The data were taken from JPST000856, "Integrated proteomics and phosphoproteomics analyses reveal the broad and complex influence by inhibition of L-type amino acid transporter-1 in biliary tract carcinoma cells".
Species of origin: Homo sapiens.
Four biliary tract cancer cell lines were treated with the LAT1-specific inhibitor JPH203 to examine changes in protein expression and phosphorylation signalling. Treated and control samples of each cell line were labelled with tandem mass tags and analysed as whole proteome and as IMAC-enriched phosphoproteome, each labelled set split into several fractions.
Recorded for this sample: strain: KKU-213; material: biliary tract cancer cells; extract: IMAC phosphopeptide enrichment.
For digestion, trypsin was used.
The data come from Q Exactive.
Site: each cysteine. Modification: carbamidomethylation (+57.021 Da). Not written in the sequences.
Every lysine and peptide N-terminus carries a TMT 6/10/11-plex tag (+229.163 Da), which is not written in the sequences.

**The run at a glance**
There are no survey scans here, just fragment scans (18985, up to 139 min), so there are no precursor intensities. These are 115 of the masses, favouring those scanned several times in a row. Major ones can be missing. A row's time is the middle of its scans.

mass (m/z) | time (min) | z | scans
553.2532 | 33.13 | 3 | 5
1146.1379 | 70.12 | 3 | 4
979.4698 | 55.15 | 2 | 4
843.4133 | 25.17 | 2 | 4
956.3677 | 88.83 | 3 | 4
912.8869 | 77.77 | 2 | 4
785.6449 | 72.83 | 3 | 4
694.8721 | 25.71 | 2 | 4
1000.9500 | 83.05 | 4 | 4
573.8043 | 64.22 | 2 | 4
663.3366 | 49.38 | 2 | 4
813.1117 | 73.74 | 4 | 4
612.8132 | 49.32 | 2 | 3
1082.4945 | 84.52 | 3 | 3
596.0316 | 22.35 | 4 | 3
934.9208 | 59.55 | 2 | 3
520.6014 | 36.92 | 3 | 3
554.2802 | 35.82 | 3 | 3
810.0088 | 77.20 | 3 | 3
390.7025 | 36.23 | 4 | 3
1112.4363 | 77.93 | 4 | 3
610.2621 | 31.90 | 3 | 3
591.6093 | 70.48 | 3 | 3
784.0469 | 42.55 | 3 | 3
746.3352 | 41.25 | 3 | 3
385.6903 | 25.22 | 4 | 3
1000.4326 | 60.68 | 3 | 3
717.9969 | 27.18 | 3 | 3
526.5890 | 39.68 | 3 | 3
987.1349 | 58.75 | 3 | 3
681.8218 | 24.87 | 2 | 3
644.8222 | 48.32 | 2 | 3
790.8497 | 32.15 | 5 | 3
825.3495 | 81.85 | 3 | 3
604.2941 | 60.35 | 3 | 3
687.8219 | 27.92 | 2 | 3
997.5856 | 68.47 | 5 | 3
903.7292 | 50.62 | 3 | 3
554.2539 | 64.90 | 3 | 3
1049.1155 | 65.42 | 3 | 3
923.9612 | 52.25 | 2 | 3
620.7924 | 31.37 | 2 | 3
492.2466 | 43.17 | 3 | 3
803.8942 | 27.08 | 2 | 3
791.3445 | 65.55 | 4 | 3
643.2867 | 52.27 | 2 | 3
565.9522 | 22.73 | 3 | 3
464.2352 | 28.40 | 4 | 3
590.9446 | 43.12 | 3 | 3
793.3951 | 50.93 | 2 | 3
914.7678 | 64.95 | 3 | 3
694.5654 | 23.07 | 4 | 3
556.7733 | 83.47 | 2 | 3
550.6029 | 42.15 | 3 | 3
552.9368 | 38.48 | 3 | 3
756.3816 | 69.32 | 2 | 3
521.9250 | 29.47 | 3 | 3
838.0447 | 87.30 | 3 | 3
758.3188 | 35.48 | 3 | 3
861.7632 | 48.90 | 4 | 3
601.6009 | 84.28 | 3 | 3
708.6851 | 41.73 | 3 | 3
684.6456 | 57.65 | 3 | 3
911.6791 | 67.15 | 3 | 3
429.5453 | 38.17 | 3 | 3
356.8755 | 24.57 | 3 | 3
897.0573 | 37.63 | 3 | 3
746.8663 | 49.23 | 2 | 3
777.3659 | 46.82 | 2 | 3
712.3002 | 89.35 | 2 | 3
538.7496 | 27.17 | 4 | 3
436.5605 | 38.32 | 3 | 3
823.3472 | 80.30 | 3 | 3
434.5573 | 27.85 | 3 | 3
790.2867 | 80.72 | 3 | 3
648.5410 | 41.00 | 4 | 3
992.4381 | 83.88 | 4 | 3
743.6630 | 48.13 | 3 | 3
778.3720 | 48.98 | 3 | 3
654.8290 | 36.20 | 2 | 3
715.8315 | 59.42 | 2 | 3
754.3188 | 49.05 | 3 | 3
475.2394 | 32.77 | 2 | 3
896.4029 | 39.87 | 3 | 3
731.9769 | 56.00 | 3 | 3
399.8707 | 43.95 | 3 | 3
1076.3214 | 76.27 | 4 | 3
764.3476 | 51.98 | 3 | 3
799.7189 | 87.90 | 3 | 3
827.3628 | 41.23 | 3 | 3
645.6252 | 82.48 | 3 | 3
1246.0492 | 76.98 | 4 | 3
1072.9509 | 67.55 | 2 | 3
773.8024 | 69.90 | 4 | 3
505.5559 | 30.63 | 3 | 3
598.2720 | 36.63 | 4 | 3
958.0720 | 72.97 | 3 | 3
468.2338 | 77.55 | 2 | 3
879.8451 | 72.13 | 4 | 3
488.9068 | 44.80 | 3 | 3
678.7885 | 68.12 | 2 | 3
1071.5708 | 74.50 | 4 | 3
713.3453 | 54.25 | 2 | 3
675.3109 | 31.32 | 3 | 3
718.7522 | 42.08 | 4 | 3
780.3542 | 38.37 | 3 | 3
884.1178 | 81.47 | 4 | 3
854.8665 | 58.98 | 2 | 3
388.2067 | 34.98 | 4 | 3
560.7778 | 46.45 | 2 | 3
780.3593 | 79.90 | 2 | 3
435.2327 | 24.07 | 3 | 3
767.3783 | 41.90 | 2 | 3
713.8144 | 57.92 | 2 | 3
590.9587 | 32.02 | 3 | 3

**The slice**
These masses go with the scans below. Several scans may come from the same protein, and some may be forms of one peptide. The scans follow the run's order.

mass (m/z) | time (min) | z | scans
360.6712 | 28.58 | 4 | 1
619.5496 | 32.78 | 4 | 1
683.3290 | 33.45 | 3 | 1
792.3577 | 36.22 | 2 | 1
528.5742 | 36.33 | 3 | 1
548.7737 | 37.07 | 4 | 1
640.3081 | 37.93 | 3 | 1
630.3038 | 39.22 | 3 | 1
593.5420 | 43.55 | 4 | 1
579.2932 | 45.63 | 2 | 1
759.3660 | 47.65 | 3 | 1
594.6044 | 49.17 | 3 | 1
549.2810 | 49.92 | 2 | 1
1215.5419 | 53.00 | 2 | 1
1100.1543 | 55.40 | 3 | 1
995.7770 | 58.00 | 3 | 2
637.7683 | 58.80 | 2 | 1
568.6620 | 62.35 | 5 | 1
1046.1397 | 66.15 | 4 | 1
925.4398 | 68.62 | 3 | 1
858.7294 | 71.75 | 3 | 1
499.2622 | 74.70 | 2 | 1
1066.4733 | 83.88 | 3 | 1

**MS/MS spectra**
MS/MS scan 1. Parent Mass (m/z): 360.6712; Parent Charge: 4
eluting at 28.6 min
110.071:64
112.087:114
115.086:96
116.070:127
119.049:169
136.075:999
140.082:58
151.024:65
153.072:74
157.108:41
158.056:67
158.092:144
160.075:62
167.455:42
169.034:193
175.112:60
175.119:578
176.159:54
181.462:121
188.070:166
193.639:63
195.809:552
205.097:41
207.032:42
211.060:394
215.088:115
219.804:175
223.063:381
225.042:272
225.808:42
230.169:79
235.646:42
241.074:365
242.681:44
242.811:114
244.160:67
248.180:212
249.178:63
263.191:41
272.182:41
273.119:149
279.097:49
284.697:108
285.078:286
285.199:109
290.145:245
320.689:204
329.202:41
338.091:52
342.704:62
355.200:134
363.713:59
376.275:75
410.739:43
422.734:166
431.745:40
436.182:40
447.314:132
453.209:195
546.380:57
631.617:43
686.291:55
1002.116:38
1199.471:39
Proposed peptide: RRDS(+79.97)YYDR (confidence 0.95)
From: Transformer-2 protein homolog alpha (TRA2A, Q13595)
Identified fragments:
112.087,R-NH3 immonium
136.075,Y immonium
157.108,y1-H2O
158.092,y1-NH3
175.119,y1
181.462,b2+++
193.639,b1++
219.804,b3+++
230.169,intact tag
273.119,y2-NH3
290.145,y2
320.689,b3-NH3++
329.202,b3++
363.713,b4-H3PO4++
436.182,y3-NH3
453.209,y3

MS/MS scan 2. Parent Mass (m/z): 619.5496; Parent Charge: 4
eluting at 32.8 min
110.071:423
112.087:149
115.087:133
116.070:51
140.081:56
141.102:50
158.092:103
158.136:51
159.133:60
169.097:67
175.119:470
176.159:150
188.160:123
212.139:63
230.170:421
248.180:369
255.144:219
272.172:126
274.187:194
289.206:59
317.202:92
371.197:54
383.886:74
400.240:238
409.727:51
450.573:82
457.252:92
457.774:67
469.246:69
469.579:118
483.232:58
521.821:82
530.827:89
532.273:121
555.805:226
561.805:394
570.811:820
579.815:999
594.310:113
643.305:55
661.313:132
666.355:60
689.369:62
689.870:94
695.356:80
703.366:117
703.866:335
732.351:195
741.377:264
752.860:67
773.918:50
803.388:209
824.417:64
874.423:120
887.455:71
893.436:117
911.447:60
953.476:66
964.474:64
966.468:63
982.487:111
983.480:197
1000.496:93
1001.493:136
Proposed peptide: RTGSRPSS(+79.97)HGGGGPAAAEEEVR isolated at M+1 (confidence 0.30); else RTGS(+79.97)RPSSHGGGGPAAAEEEVR isolated at M+1 (confidence 0.25); else RTGSRPS(+79.97)SHGGGGPAAAEEEVR isolated at M+1 (confidence 0.20); else RT(+79.97)GSRPSSHGGGGPAAAEEEVR isolated at M+1 (confidence 0.10)
From: Diacylglycerol O-acyltransferase 1 (DGAT1, O75907)
Identified fragments (first sequence):
110.071,H immonium
112.087,R-NH3 immonium
158.092,y1-NH3
175.119,y1
230.170,intact tag
274.187,y2
532.273,y4
643.305,y5-H2O
661.313,y5
703.366,b13-H3PO4++
703.866,b13-H3PO4++ 13C
732.351,y6
803.388,y7
874.423,y8
953.476,y9-H2O

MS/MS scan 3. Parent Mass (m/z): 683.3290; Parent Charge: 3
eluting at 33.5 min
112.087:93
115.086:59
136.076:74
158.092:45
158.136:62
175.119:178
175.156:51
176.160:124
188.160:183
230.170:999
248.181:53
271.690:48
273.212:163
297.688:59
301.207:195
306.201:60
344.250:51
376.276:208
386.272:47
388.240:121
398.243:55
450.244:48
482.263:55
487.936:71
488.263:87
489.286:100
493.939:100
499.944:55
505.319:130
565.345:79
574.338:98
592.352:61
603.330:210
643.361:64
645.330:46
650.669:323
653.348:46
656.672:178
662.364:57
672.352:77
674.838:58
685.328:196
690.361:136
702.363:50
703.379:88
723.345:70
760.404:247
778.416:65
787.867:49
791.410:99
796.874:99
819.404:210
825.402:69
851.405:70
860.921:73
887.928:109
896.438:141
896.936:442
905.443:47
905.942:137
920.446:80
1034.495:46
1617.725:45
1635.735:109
Proposed peptide: ASTNSETNRGES(+79.97)EK (confidence 0.85); else ASTNSET(+79.97)NRGESEK (confidence 0.10)
From: Myelin basic protein (MBP, P02686)
Identified fragments (first sequence):
112.087,R-NH3 immonium
230.170,intact tag
273.212,a1
301.207,b1
376.276,y1
388.240,b2
489.286,b3
505.319,y2
574.338,y3-H3PO4
603.330,b4
650.669,p-H3PO4+++
662.364,a5
672.352,b5-H2O
690.361,b5
703.379,y4-H3PO4
723.345,b12-H3PO4++
760.404,y5-H3PO4
787.867,b13-H3PO4++
791.410,a6
819.404,b6
825.402,y13-H3PO4++
920.446,b7
1034.495,b8

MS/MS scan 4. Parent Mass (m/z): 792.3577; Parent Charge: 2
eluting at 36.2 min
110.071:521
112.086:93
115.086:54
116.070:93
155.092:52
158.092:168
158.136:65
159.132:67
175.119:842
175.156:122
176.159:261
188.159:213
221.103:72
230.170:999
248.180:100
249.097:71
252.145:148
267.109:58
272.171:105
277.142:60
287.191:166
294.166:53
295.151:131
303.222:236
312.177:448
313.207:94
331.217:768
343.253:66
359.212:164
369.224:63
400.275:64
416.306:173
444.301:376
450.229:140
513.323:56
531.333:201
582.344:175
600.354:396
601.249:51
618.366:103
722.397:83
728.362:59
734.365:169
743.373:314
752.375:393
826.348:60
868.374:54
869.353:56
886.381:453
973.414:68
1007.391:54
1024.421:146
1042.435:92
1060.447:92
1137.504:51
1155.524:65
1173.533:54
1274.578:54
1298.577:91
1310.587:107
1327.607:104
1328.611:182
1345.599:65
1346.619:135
Proposed peptide: TISS(+79.97)PTSCEHR (confidence 0.95)
From: Sprouty-related, EVH1 domain-containing protein 2 (SPRED2, Q7Z698)
Identified fragments:
110.071,H immonium
112.086,R-NH3 immonium
158.092,y1-NH3
175.119,y1
230.170,intact tag
249.097,int(EH-H2O)
267.109,int(EH)
294.166,y2-H2O
295.151,y2-NH3
303.222,a1
312.177,y2
331.217,b1
416.306,a2
444.301,b2
513.323,b3-H2O
531.333,b3
600.354,b4-H3PO4
601.249,y4
743.373,p-H3PO4++
868.374,y7-H2O
869.353,y7-NH3
886.381,y7
1042.435,y9-H3PO4
1155.524,y10-H3PO4

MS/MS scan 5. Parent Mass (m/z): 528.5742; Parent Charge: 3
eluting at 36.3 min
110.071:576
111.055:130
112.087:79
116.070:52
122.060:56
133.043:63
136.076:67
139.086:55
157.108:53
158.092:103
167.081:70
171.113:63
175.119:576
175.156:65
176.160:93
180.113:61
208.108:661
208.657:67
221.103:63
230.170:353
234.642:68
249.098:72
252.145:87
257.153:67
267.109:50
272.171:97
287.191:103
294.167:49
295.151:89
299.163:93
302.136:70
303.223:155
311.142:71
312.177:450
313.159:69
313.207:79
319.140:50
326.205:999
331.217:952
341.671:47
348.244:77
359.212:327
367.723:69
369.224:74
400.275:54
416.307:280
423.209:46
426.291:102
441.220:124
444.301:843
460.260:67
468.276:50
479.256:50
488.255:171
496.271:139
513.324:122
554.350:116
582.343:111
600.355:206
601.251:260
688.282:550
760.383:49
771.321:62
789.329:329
The same neutral mass as scan 4, in a different charge state and at about the same time. The peaks in common include that scan's b1, b2, y1, y2 and y4.
Proposed peptide: TISS(+79.97)PTSCEHR (confidence 0.50); else TIS(+79.97)SPTSCEHR (confidence 0.45)
From: Sprouty-related, EVH1 domain-containing protein 2 (SPRED2, Q7Z698)
Identified fragments (first sequence):
110.071,H immonium
112.087,R-NH3 immonium
133.043,C(cam) immonium
157.108,y1-H2O
158.092,y1-NH3
175.119,y1
230.170,intact tag
249.098,int(EH-H2O)
267.109,int(EH)
294.167,y2-H2O
295.151,y2-NH3
303.223,a1
312.177,y2
331.217,b1
416.307,a2
423.209,y3-H2O
426.291,b2-H2O
441.220,y3
444.301,b2
513.324,b3-H2O
600.355,b4-H3PO4
601.251,y4
688.282,y5
771.321,y6-H2O
789.329,y6

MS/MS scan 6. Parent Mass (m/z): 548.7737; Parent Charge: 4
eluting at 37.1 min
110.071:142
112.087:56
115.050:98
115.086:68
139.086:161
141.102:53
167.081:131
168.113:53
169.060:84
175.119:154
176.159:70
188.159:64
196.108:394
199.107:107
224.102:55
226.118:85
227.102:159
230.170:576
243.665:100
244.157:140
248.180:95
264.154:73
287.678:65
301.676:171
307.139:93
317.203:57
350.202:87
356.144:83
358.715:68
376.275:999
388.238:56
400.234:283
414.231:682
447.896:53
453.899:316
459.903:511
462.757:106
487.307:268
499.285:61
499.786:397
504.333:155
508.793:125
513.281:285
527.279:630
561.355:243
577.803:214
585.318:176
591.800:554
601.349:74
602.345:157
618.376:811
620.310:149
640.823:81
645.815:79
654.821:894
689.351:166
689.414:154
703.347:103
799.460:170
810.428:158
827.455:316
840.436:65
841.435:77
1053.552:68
Proposed peptide: RSEPQPEEGS(+79.97)PAGGQK (confidence 0.99)
From: DNA (cytosine-5)-methyltransferase 3A (DNMT3A, Q9Y6K1)
Identified fragments:
112.087,R-NH3 immonium
115.050,int(GG)
199.107,int(EP-CO)
226.118,int(PQ)
227.102,int(EP)
230.170,intact tag
244.157,y2-NH3++
301.676,b3++
350.202,b4++
356.144,int(PEE)
376.275,y1
414.231,b5++
462.757,b6++
487.307,y2-NH3
504.333,y2
527.279,b7++
561.355,y3
585.318,b3-NH3
591.800,b8++
601.349,y4-NH3
602.345,b3
618.376,y4
620.310,b9++
654.821,b10-H3PO4++
689.414,y5
703.347,b11-H3PO4++
799.460,a5
810.428,b5-NH3
827.455,b5
1053.552,b7

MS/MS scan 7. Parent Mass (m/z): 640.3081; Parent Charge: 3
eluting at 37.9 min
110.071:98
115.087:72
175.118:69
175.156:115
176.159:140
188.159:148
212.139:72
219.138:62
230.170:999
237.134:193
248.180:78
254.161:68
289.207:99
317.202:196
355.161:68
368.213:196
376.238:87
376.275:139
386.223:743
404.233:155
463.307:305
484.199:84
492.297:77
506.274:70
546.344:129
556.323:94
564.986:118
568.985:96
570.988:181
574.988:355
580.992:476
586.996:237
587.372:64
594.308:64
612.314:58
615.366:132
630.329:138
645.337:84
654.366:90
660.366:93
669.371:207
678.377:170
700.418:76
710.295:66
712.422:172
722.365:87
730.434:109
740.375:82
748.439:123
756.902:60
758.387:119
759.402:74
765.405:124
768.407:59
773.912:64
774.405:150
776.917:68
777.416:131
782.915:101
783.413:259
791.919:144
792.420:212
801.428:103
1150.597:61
Proposed peptide: SS(+79.97)PEQPRPST(+79.97)SK (confidence 0.80); else SS(+79.97)PEQPRPS(+79.97)TSK (confidence 0.15)
From: Protein PML (PML, P29590)
Identified fragments (first sequence):
230.170,intact tag
289.207,a1
317.202,b1
355.161,int(PEQ)
376.275,y1
386.223,b2-H3PO4
463.307,y2
484.199,b2
492.297,y7-H3PO4++
546.344,y3-H3PO4
556.323,y8-H3PO4++
612.314,b4-H3PO4
669.371,y10-H3PO4++
710.295,b4
730.434,y5-H3PO4
740.375,b5-H3PO4

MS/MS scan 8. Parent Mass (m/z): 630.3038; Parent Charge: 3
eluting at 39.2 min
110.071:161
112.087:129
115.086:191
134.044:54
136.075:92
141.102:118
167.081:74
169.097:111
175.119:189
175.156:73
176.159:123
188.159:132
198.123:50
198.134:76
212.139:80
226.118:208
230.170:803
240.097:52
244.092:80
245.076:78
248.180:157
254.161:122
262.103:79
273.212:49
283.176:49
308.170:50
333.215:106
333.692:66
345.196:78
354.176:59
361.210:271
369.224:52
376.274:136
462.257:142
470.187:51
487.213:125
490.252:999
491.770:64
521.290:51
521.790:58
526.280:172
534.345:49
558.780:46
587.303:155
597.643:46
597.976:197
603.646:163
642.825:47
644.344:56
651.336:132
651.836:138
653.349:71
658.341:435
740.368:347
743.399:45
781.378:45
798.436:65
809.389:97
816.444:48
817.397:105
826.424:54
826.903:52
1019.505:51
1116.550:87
Proposed peptide: MEPAPARS(+79.97)PRPQQD (confidence 0.99)
From: Protein PML (PML, P29590)
Identified fragments:
112.087,R-NH3 immonium
134.044,y1
141.102,int(PA-CO)
169.097,int(PA)
198.123,int(PQ-CO)
226.118,int(PQ)
230.170,intact tag
244.092,y2-H2O
245.076,y2-NH3
254.161,int(PR)
262.103,y2
333.215,a1
354.176,int(PQQ)
361.210,b1
462.257,a2
470.187,y4-NH3
487.213,y4
490.252,b2
491.770,b7++
526.280,b8-H3PO4++
587.303,b3
597.643,p-H3PO4+++
651.336,y12-H3PO4++
651.836,y12-H3PO4++ 13C
658.341,b4
740.368,y6
798.436,a6
809.389,y7-H3PO4
826.424,b6

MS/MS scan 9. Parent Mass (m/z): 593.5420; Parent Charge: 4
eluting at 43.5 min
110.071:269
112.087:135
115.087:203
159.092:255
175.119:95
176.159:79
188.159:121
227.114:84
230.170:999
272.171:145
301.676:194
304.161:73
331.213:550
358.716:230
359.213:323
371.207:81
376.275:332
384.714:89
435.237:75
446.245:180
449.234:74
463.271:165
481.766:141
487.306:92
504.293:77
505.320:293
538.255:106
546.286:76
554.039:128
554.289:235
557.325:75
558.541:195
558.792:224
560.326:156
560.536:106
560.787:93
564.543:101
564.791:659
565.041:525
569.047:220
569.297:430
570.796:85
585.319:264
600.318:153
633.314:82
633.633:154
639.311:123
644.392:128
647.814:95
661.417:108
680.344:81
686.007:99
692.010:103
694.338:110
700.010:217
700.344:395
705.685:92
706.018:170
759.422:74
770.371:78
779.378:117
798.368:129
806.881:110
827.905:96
Proposed peptide: ESRPS(+79.97)EEREWDREK (confidence 0.99)
From: Eukaryotic translation initiation factor 3 subunit A (EIF3A, Q14152)
Identified fragments:
112.087,R-NH3 immonium
159.092,W immonium
230.170,intact tag
301.676,b3++
331.213,y3++
359.213,b1
376.275,y1
384.714,b5-H3PO4++
446.245,b2
449.234,b6-H3PO4++
481.766,y5++
487.306,y2-H2O
505.320,y2
546.286,y6++
569.047,p-H3PO4++++
569.297,p-H3PO4++++ 13C
585.319,b3-NH3
644.392,y3-NH3
661.417,y3
680.344,y8-NH3++
759.422,y4-NH3
806.881,b11-H3PO4++

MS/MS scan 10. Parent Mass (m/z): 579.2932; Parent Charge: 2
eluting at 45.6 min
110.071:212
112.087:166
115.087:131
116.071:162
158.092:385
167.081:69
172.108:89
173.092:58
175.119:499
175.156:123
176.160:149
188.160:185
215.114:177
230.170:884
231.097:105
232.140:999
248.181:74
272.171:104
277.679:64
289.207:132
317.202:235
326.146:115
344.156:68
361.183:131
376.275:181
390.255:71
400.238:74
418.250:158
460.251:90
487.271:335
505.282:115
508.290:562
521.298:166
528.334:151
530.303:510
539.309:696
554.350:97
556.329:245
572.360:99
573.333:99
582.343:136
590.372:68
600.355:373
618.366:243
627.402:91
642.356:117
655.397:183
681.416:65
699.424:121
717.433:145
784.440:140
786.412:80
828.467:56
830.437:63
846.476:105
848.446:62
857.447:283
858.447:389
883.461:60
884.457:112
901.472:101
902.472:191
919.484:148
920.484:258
Proposed peptide: STS(+79.97)LVEGR (confidence 0.98)
From: mRNA decay activator protein ZFP36 (ZFP36, P26651)
Identified fragments:
112.087,R-NH3 immonium
158.092,y1-NH3
175.119,y1
215.114,y2-NH3
230.170,intact tag
232.140,y2
289.207,a1
317.202,b1
344.156,y3-NH3
361.183,y3
390.255,a2
400.238,b2-H2O
418.250,b2
460.251,y4
487.271,b3-H3PO4
530.303,p-H3PO4++
573.333,y5
600.355,b4-H3PO4
642.356,y6-H3PO4
699.424,b5-H3PO4
828.467,b6-H3PO4

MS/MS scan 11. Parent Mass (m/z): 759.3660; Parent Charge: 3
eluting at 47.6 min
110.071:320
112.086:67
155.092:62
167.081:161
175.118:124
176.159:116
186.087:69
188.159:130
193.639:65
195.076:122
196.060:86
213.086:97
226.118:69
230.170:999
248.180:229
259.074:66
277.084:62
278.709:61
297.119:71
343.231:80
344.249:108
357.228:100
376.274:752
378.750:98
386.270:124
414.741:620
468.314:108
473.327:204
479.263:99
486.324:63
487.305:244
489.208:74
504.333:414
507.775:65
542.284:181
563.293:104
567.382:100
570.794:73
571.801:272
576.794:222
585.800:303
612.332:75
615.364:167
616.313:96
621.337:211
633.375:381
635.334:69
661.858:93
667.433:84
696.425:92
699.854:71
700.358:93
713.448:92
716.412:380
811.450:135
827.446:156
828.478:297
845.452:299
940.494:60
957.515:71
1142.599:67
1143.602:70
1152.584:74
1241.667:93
Proposed peptide: RVVEDEGS(+79.97)SVEM(+15.99)EQK (confidence 0.90); else RVVEDEGSS(+79.97)VEM(+15.99)EQK (confidence 0.05)
From: Coiled-coil domain-containing protein 82 (CCDC82, Q8N4S0)
Identified fragments (first sequence):
112.086,R-NH3 immonium
193.639,b1++
230.170,intact tag
259.074,int(EM(+15.99)-H2O)
277.084,int(EM(+15.99))
357.228,b4++
376.274,y1
386.270,b1
414.741,b5++
468.314,b2-NH3
479.263,b6++
486.324,y2-H2O
487.305,y2-NH3
504.333,y2
507.775,b7++
542.284,b8-H3PO4++
567.382,b3-NH3
585.800,b9-H3PO4++
615.364,y3-H2O
633.375,y3
635.334,b10-H3PO4++
696.425,b4-NH3
699.854,b11-H3PO4++
700.358,b11-H3PO4++ 13C
713.448,b4
716.412,y4-CH4SO
811.450,b5-NH3
828.478,b5
845.452,y5-CH4SO
940.494,b6-NH3
957.515,b6

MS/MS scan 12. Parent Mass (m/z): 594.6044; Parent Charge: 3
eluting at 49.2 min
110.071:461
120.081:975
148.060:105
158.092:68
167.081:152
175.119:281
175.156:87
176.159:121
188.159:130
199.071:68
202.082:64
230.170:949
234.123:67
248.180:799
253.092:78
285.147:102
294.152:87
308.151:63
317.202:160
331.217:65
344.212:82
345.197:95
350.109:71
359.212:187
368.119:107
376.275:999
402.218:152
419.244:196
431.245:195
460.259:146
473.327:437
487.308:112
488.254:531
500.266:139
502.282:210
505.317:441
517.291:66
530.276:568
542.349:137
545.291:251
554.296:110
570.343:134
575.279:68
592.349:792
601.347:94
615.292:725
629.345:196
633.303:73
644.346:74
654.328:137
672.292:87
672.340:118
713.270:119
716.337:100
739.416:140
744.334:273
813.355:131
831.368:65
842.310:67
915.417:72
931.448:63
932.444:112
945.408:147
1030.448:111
Proposed peptide: SNS(+79.97)DESNFSEK (confidence 0.99)
From: B-cell lymphoma/leukemia 10 (BCL10, O95999)
Identified fragments:
120.081,F immonium
230.170,intact tag
317.202,b1
376.275,y1
431.245,b2
487.308,y2-H2O
500.266,b3-H3PO4
505.317,y2
592.349,y3
615.292,b4-H3PO4
713.270,b4
739.416,y4
744.334,b5-H3PO4
831.368,b6-H3PO4
842.310,b5
945.408,b7-H3PO4

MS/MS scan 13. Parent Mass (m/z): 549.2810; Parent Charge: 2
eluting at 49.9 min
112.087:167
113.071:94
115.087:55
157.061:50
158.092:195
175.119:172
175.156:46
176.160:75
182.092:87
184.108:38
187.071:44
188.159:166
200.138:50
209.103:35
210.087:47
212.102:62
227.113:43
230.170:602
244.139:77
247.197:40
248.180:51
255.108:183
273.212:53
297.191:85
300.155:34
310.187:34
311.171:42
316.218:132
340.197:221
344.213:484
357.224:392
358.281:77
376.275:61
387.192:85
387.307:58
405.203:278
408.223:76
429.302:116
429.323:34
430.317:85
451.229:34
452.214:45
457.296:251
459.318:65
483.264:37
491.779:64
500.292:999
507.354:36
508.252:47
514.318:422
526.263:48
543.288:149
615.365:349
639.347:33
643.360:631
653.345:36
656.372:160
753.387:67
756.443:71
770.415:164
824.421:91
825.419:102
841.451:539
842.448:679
Proposed peptide: NLGELS(+79.97)R (confidence 0.99)
From: Myelin basic protein (MBP, P02686)
Identified fragments:
112.087,R-NH3 immonium
158.092,y1-NH3
175.119,y1
187.071,int(GE)
230.170,intact tag
244.139,y2-H3PO4
300.155,int(LGE)
316.218,a1
344.213,b1
357.224,y3-H3PO4
429.302,a2
457.296,b2
500.292,p-H3PO4++
514.318,b3
543.288,y5-H3PO4
615.365,a4
643.360,b4
656.372,y6-H3PO4
756.443,b5

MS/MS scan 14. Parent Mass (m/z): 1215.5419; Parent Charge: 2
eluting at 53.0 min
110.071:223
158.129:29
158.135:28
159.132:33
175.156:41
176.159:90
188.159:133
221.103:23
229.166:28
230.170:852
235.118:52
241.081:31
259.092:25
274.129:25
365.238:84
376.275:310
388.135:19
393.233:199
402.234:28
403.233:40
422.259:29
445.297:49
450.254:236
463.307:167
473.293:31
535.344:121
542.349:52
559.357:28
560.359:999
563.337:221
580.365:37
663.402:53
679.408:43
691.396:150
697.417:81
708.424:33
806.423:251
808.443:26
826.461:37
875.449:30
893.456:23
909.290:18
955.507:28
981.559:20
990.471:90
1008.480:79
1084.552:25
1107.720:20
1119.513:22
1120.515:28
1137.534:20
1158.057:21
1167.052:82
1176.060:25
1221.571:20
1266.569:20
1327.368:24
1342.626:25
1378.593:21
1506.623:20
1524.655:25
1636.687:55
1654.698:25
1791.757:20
Proposed peptide: YGLQDS(+79.97)DEEEEEHPSK (confidence 0.99)
From: Nuclear pore complex protein Nup98-Nup96 (NUP98, P52948)
Identified fragments:
110.071,H immonium
230.170,intact tag
235.118,int(HP)
241.081,int(EE-H2O)
259.092,int(EE)
365.238,a1
376.275,y1
388.135,int(EEE)
393.233,b1
422.259,a2
445.297,y2-H2O
450.254,b2
463.307,y2
535.344,a3
542.349,y3-H2O
560.359,y3
563.337,b3
663.402,a4
679.408,y4-H2O
691.396,b4
697.417,y4
806.423,b5
808.443,y5-H2O
826.461,y5
875.449,b6-H3PO4
955.507,y6
990.471,b7-H3PO4
1084.552,y7
1119.513,b8-H3PO4
1120.515,b8-H3PO4 13C
1342.626,y9

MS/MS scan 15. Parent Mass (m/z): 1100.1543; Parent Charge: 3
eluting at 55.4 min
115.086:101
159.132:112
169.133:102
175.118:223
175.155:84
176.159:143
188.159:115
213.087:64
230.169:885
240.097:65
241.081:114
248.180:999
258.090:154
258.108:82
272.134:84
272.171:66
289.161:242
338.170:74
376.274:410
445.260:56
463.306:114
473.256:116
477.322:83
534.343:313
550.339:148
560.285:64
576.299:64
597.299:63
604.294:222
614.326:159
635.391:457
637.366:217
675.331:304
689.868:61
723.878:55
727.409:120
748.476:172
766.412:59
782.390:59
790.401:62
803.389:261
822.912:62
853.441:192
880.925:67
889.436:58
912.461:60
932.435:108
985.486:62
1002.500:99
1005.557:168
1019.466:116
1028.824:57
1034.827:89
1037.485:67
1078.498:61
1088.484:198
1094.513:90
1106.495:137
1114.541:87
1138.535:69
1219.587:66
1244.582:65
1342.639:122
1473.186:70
Proposed peptide: ENMAQESSIQEQGVTSNTS(+79.97)DSESSSK (confidence 0.75); else ENMAQESSIQEQGVTSNT(+79.97)SDSESSSK (confidence 0.10); else none of these (confidence 0.15)
From: Isoform 2 of Disks large homolog 3 (DLG3, Q92796-2) (or a close relative)
Identified fragments (first sequence):
230.169,intact tag
376.274,y1
445.260,a2
463.306,y2
473.256,b2
550.339,y3
576.299,a3
604.294,b3
637.366,y4
675.331,b4
766.412,y5
803.389,b5
853.441,y6
932.435,b6
1019.466,b7
1037.485,y8-H3PO4
1078.498,a8
1088.484,b8-H2O
1106.495,b8
1138.535,y9-H3PO4
1219.587,b9

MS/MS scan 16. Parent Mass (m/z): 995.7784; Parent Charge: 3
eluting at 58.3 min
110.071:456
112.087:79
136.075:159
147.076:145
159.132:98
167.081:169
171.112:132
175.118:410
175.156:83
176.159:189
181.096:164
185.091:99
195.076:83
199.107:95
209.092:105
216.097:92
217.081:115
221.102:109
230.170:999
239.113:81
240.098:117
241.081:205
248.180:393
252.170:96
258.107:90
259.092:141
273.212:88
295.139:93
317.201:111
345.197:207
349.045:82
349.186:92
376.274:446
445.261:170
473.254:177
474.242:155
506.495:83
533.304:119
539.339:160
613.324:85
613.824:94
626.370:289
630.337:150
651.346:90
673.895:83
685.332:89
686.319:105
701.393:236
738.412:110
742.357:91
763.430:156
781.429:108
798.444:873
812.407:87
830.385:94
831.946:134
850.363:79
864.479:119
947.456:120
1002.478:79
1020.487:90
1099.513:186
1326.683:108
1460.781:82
Proposed peptide: not identified

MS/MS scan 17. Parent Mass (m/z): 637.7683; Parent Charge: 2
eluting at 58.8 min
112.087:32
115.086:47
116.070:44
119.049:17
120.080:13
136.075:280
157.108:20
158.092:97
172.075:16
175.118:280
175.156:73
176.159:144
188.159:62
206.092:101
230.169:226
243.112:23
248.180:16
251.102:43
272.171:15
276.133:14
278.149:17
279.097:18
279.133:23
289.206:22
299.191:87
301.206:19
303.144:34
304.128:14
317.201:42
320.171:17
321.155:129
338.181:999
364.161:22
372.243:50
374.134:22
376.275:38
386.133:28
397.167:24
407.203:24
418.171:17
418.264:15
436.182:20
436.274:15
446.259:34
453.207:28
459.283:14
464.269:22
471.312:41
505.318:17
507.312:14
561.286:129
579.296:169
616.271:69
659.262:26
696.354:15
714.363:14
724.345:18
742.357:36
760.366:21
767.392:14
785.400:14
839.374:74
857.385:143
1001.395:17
Proposed peptide: no confident match

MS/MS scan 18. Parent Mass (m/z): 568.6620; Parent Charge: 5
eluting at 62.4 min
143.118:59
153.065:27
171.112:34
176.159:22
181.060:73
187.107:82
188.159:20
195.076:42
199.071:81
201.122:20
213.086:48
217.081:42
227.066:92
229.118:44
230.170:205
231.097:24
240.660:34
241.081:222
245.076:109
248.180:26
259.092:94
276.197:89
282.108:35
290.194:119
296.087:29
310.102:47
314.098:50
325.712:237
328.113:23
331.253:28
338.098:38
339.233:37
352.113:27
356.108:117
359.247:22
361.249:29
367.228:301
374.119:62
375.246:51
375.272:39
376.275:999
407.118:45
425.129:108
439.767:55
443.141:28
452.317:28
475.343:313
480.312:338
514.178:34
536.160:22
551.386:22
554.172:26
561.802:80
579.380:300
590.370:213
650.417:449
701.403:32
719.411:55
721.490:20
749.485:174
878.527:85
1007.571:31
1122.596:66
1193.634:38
Proposed peptide: HLVAVEEDAES(+79.97)EDEEEEDVK (confidence 0.99)
From: Nucleophosmin (NPM1, P06748)
Identified fragments:
143.118,int(VA-CO)
171.112,int(VA)
201.122,int(VE-CO)
217.081,int(ED-CO)
227.066,int(ED-H2O)
229.118,int(VE)
230.170,intact tag
231.097,int(EE-CO)
240.660,b2++
241.081,int(EE-H2O)
245.076,int(ED)
259.092,int(EE)
290.194,b3++
325.712,b4++
339.233,a1
356.108,int(EED-H2O)
359.247,y1-NH3
367.228,b1
374.119,int(EED)
375.246,b5++
376.275,y1
439.767,b6++
452.317,a2
475.343,y2
480.312,b2
551.386,a3
561.802,b8++
579.380,b3
590.370,y3
650.417,b4
701.403,y4-H2O
719.411,y4
721.490,a5
749.485,b5
878.527,b6
1007.571,b7
1122.596,b8
1193.634,b9

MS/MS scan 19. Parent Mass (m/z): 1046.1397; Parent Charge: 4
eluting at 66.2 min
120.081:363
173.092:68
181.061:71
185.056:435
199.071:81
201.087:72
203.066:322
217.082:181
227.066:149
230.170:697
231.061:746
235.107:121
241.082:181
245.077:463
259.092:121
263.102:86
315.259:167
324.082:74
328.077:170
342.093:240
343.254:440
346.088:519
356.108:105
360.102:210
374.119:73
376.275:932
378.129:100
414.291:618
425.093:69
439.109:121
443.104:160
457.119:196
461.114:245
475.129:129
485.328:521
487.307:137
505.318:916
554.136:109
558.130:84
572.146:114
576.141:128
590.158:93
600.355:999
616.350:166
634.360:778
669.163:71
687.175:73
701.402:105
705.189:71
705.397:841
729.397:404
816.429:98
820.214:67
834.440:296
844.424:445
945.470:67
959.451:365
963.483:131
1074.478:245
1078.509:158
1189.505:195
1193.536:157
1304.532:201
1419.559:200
Proposed peptide: LAADEDDDDDDEEDDDEDDDDDDFDDEEAEEK (confidence 0.99)
From: Nucleophosmin (NPM1, P06748)
Identified fragments:
120.081,F immonium
173.092,int(EA-CO)
201.087,int(EA)
203.066,int(DD-CO)
217.082,int(DE-CO)
227.066,int(DE-H2O)
230.170,intact tag
231.061,int(DD)
235.107,int(DF-CO)
241.082,int(EE-H2O)
245.077,int(DE)
259.092,int(EE)
263.102,int(DF)
315.259,a1
342.093,int(DED-H2O)
343.254,b1
346.088,int(DDD)
356.108,int(DEE-H2O)
360.102,int(DED)
374.119,int(DEE)
376.275,y1
378.129,int(DDF)
414.291,b2
461.114,int(DDDD)
475.129,int(DEDD)
485.328,b3
487.307,y2-H2O
505.318,y2
600.355,b4
616.350,y3-H2O
634.360,y3
701.402,a5
705.397,y4
729.397,b5
816.429,y5-H2O
834.440,y5
844.424,b6
945.470,y6-H2O
959.451,b7
963.483,y6
1074.478,b8
1078.509,y7
1189.505,b9
1193.536,y8
1304.532,b10
1419.559,b11

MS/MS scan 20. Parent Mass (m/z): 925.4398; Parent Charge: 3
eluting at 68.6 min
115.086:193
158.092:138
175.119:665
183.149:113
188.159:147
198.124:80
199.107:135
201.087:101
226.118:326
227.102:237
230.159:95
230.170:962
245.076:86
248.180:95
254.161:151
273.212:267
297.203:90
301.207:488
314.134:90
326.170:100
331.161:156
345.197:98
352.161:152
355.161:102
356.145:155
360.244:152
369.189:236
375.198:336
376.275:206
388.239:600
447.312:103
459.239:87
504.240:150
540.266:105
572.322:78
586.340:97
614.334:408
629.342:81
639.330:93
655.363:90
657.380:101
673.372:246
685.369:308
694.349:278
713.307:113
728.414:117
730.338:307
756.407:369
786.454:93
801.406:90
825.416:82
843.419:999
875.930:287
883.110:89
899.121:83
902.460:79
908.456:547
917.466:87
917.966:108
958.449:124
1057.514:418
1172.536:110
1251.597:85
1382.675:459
Proposed peptide: ASPEAAS(+79.97)TPRDPIDVDLPEEAER (confidence 0.60); else ASPEAAST(+79.97)PRDPIDVDLPEEAER (confidence 0.40)
From: Protein PML (PML, P29590)
Identified fragments (first sequence):
158.092,y1-NH3
175.119,y1
199.107,int(TP)
201.087,int(EA)
227.102,int(PE)
230.170,intact tag
254.161,int(PR)
273.212,a1
301.207,b1
314.134,int(SPE)
326.170,int(DPI)
356.145,int(PEE)
360.244,a2
369.189,int(PRD)
375.198,y3
388.239,b2
504.240,y4
540.266,int(PIDVD)
586.340,a4
614.334,b4
657.380,a5
685.369,b5
694.349,int(PRDPID)
713.307,y6-NH3
728.414,a6
730.338,y6
756.407,b6
843.419,y7
875.930,y15++
917.466,b16-H3PO4++
917.966,b16-H3PO4++ 13C
958.449,y8
1057.514,y9
1172.536,y10
1382.675,y12

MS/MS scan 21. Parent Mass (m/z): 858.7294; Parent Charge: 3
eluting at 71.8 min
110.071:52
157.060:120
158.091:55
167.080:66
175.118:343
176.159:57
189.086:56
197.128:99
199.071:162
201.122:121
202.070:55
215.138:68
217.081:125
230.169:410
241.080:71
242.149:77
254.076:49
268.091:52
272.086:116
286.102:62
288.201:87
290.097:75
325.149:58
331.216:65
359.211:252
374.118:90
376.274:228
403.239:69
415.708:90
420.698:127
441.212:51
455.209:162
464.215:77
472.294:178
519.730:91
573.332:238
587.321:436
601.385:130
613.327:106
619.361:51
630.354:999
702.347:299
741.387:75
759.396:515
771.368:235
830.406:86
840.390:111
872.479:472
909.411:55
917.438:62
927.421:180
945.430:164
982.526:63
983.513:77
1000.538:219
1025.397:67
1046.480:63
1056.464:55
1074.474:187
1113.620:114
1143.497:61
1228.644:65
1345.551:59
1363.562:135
Proposed peptide: ELDDS(+79.97)SSESSDLQLEGPSTLR (confidence 0.65); else ELDDSS(+79.97)SESSDLQLEGPSTLR (confidence 0.20); else ELDDSSS(+79.97)ESSDLQLEGPSTLR (confidence 0.10)
From: Protein PML (PML, P29590)
Identified fragments (first sequence):
158.091,y1-NH3
175.118,y1
189.086,int(ST)
197.128,int(TL-H2O)
199.071,int(SE-H2O)
215.138,int(TL)
217.081,int(SE)
230.169,intact tag
242.149,int(LQ)
272.086,int(SSD-H2O)
288.201,y2
290.097,int(SSD)
331.216,a1
359.211,b1
472.294,b2
573.332,y5
587.321,b3
613.327,y6-NH3
630.354,y6
702.347,b4
741.387,y7-H2O
759.396,y7
771.368,b5-H3PO4
872.479,y8
945.430,b7-H3PO4
982.526,y9-H2O
983.513,y9-NH3
1000.538,y9
1025.397,b7-H2O
1074.474,b8-H3PO4
1113.620,y10
1228.644,y11
1363.562,b11-H3PO4

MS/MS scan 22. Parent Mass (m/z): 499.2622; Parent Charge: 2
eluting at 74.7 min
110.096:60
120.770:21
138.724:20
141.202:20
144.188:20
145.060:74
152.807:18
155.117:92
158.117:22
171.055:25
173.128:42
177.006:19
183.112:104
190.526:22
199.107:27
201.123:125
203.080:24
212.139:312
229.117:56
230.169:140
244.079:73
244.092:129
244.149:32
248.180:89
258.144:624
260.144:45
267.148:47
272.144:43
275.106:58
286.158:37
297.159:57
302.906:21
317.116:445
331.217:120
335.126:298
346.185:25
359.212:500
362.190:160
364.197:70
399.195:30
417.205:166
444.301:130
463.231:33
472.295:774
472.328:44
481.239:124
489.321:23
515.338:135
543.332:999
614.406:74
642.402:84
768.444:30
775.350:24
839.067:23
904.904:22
Proposed peptide: ELAVGS(+79.97)L (confidence 0.99)
From: Nuclear pore complex protein Nup98-Nup96 (NUP98, P52948)
Identified fragments:
201.123,y2-H3PO4
230.169,intact tag
258.144,y3-H3PO4
331.217,a1
359.212,b1
444.301,a2
472.295,b2
515.338,a3
543.332,b3
614.406,a4
642.402,b4
768.444,b6-H3PO4

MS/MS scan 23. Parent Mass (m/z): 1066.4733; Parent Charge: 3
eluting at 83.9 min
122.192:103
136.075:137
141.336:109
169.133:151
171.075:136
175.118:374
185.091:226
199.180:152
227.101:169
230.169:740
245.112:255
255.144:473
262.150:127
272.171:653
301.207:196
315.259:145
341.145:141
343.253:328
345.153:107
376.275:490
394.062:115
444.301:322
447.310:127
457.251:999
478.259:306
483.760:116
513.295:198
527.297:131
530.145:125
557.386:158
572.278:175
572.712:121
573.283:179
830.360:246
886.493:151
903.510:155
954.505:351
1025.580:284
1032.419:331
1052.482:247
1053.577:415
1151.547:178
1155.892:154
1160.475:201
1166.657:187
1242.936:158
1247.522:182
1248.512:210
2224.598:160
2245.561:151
Proposed peptide: LTLS(+79.97)GSDS(+79.97)VILGDTTTSGASDEEDGQPR (confidence 0.35); else LTLSGS(+79.97)DS(+79.97)VILGDTTTSGASDEEDGQPR (confidence 0.25); else LTLS(+79.97)GS(+79.97)DSVILGDTTTSGASDEEDGQPR (confidence 0.20); else none of these (confidence 0.20)
From: Serine incorporator 3 (SERINC3, Q13530), if the peptide is right
Identified fragments (first sequence):
175.118,y1
230.169,intact tag
255.144,y2-NH3
272.171,y2
315.259,a1
343.253,b1
444.301,b2
457.251,y4
557.386,b3
572.278,y5
830.360,y7
1032.419,y9
1052.482,b8-H3PO4
1151.547,b9-H3PO4
1160.475,y11
1247.522,y12

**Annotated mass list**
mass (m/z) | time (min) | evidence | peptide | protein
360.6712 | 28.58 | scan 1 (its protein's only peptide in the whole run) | RRDS(+79.97)YYDR | TRA2A (rests on one peptide)
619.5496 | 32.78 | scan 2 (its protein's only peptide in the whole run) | RTGSRPSS(+79.97)HGGGGPAAAEEEVR isolated at M+1 (site uncertain) | DGAT1 (rests on one peptide)
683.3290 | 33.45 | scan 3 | ASTNSETNRGES(+79.97)EK (site uncertain) | MBP
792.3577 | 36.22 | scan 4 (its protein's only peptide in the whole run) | TISS(+79.97)PTSCEHR | SPRED2 (rests on one peptide)
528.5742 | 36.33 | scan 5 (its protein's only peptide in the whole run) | TISS(+79.97)PTSCEHR (site uncertain) | SPRED2 (rests on one peptide)
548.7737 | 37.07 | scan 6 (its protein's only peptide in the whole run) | RSEPQPEEGS(+79.97)PAGGQK | DNMT3A (rests on one peptide)
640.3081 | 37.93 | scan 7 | SS(+79.97)PEQPRPST(+79.97)SK (site uncertain) | PML
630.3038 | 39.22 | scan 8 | MEPAPARS(+79.97)PRPQQD | PML
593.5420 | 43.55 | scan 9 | ESRPS(+79.97)EEREWDREK | EIF3A
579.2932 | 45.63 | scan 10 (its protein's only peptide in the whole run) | STS(+79.97)LVEGR | ZFP36 (rests on one peptide)
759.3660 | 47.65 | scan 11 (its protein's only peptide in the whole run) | RVVEDEGS(+79.97)SVEM(+15.99)EQK (site uncertain) | CCDC82 (rests on one peptide)
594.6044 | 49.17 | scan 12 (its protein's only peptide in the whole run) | SNS(+79.97)DESNFSEK | BCL10 (rests on one peptide)
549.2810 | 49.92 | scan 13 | NLGELS(+79.97)R | MBP
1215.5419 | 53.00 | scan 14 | YGLQDS(+79.97)DEEEEEHPSK | NUP98
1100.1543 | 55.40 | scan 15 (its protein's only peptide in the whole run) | ENMAQESSIQEQGVTSNTS(+79.97)DSESSSK (site uncertain) | DLG3 (or a close relative) (rests on one peptide)
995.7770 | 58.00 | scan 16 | unknown | -
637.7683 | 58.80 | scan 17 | unknown | -
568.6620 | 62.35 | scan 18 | HLVAVEEDAES(+79.97)EDEEEEDVK | NPM1
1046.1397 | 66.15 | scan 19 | LAADEDDDDDDEEDDDEDDDDDDFDDEEAEEK | NPM1
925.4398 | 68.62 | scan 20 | ASPEAAS(+79.97)TPRDPIDVDLPEEAER (site uncertain) | PML
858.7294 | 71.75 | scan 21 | ELDDS(+79.97)SSESSDLQLEGPSTLR (site uncertain) | PML
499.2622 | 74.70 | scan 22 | ELAVGS(+79.97)L | NUP98
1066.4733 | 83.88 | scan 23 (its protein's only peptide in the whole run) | LTLS(+79.97)GSDS(+79.97)VILGDTTTSGASDEEDGQPR (only a guess) | SERINC3, if the peptide is right (rests on one peptide)

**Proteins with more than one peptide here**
- Scans 3 and 13: 2 peptides of Myelin basic protein (MBP, P02686). These scans cover residues 15-28 and 31-37 of its 304 residues.
- Scans 7, 8, 20 and 21: 4 peptides of Protein PML (PML, P29590). These scans cover residues 1-14, 402-424, 504-515 and 574-594 of its 882 residues.
- Scans 14 and 22: 2 peptides of Nuclear pore complex protein Nup98-Nup96 (NUP98, P52948). These scans cover residues 883-898 and 1811-1817 of its 1817 residues.
- Scans 18 and 19: 2 peptides of Nucleophosmin (NPM1, P06748). These scans cover residues 115-134 and 158-189 of its 294 residues.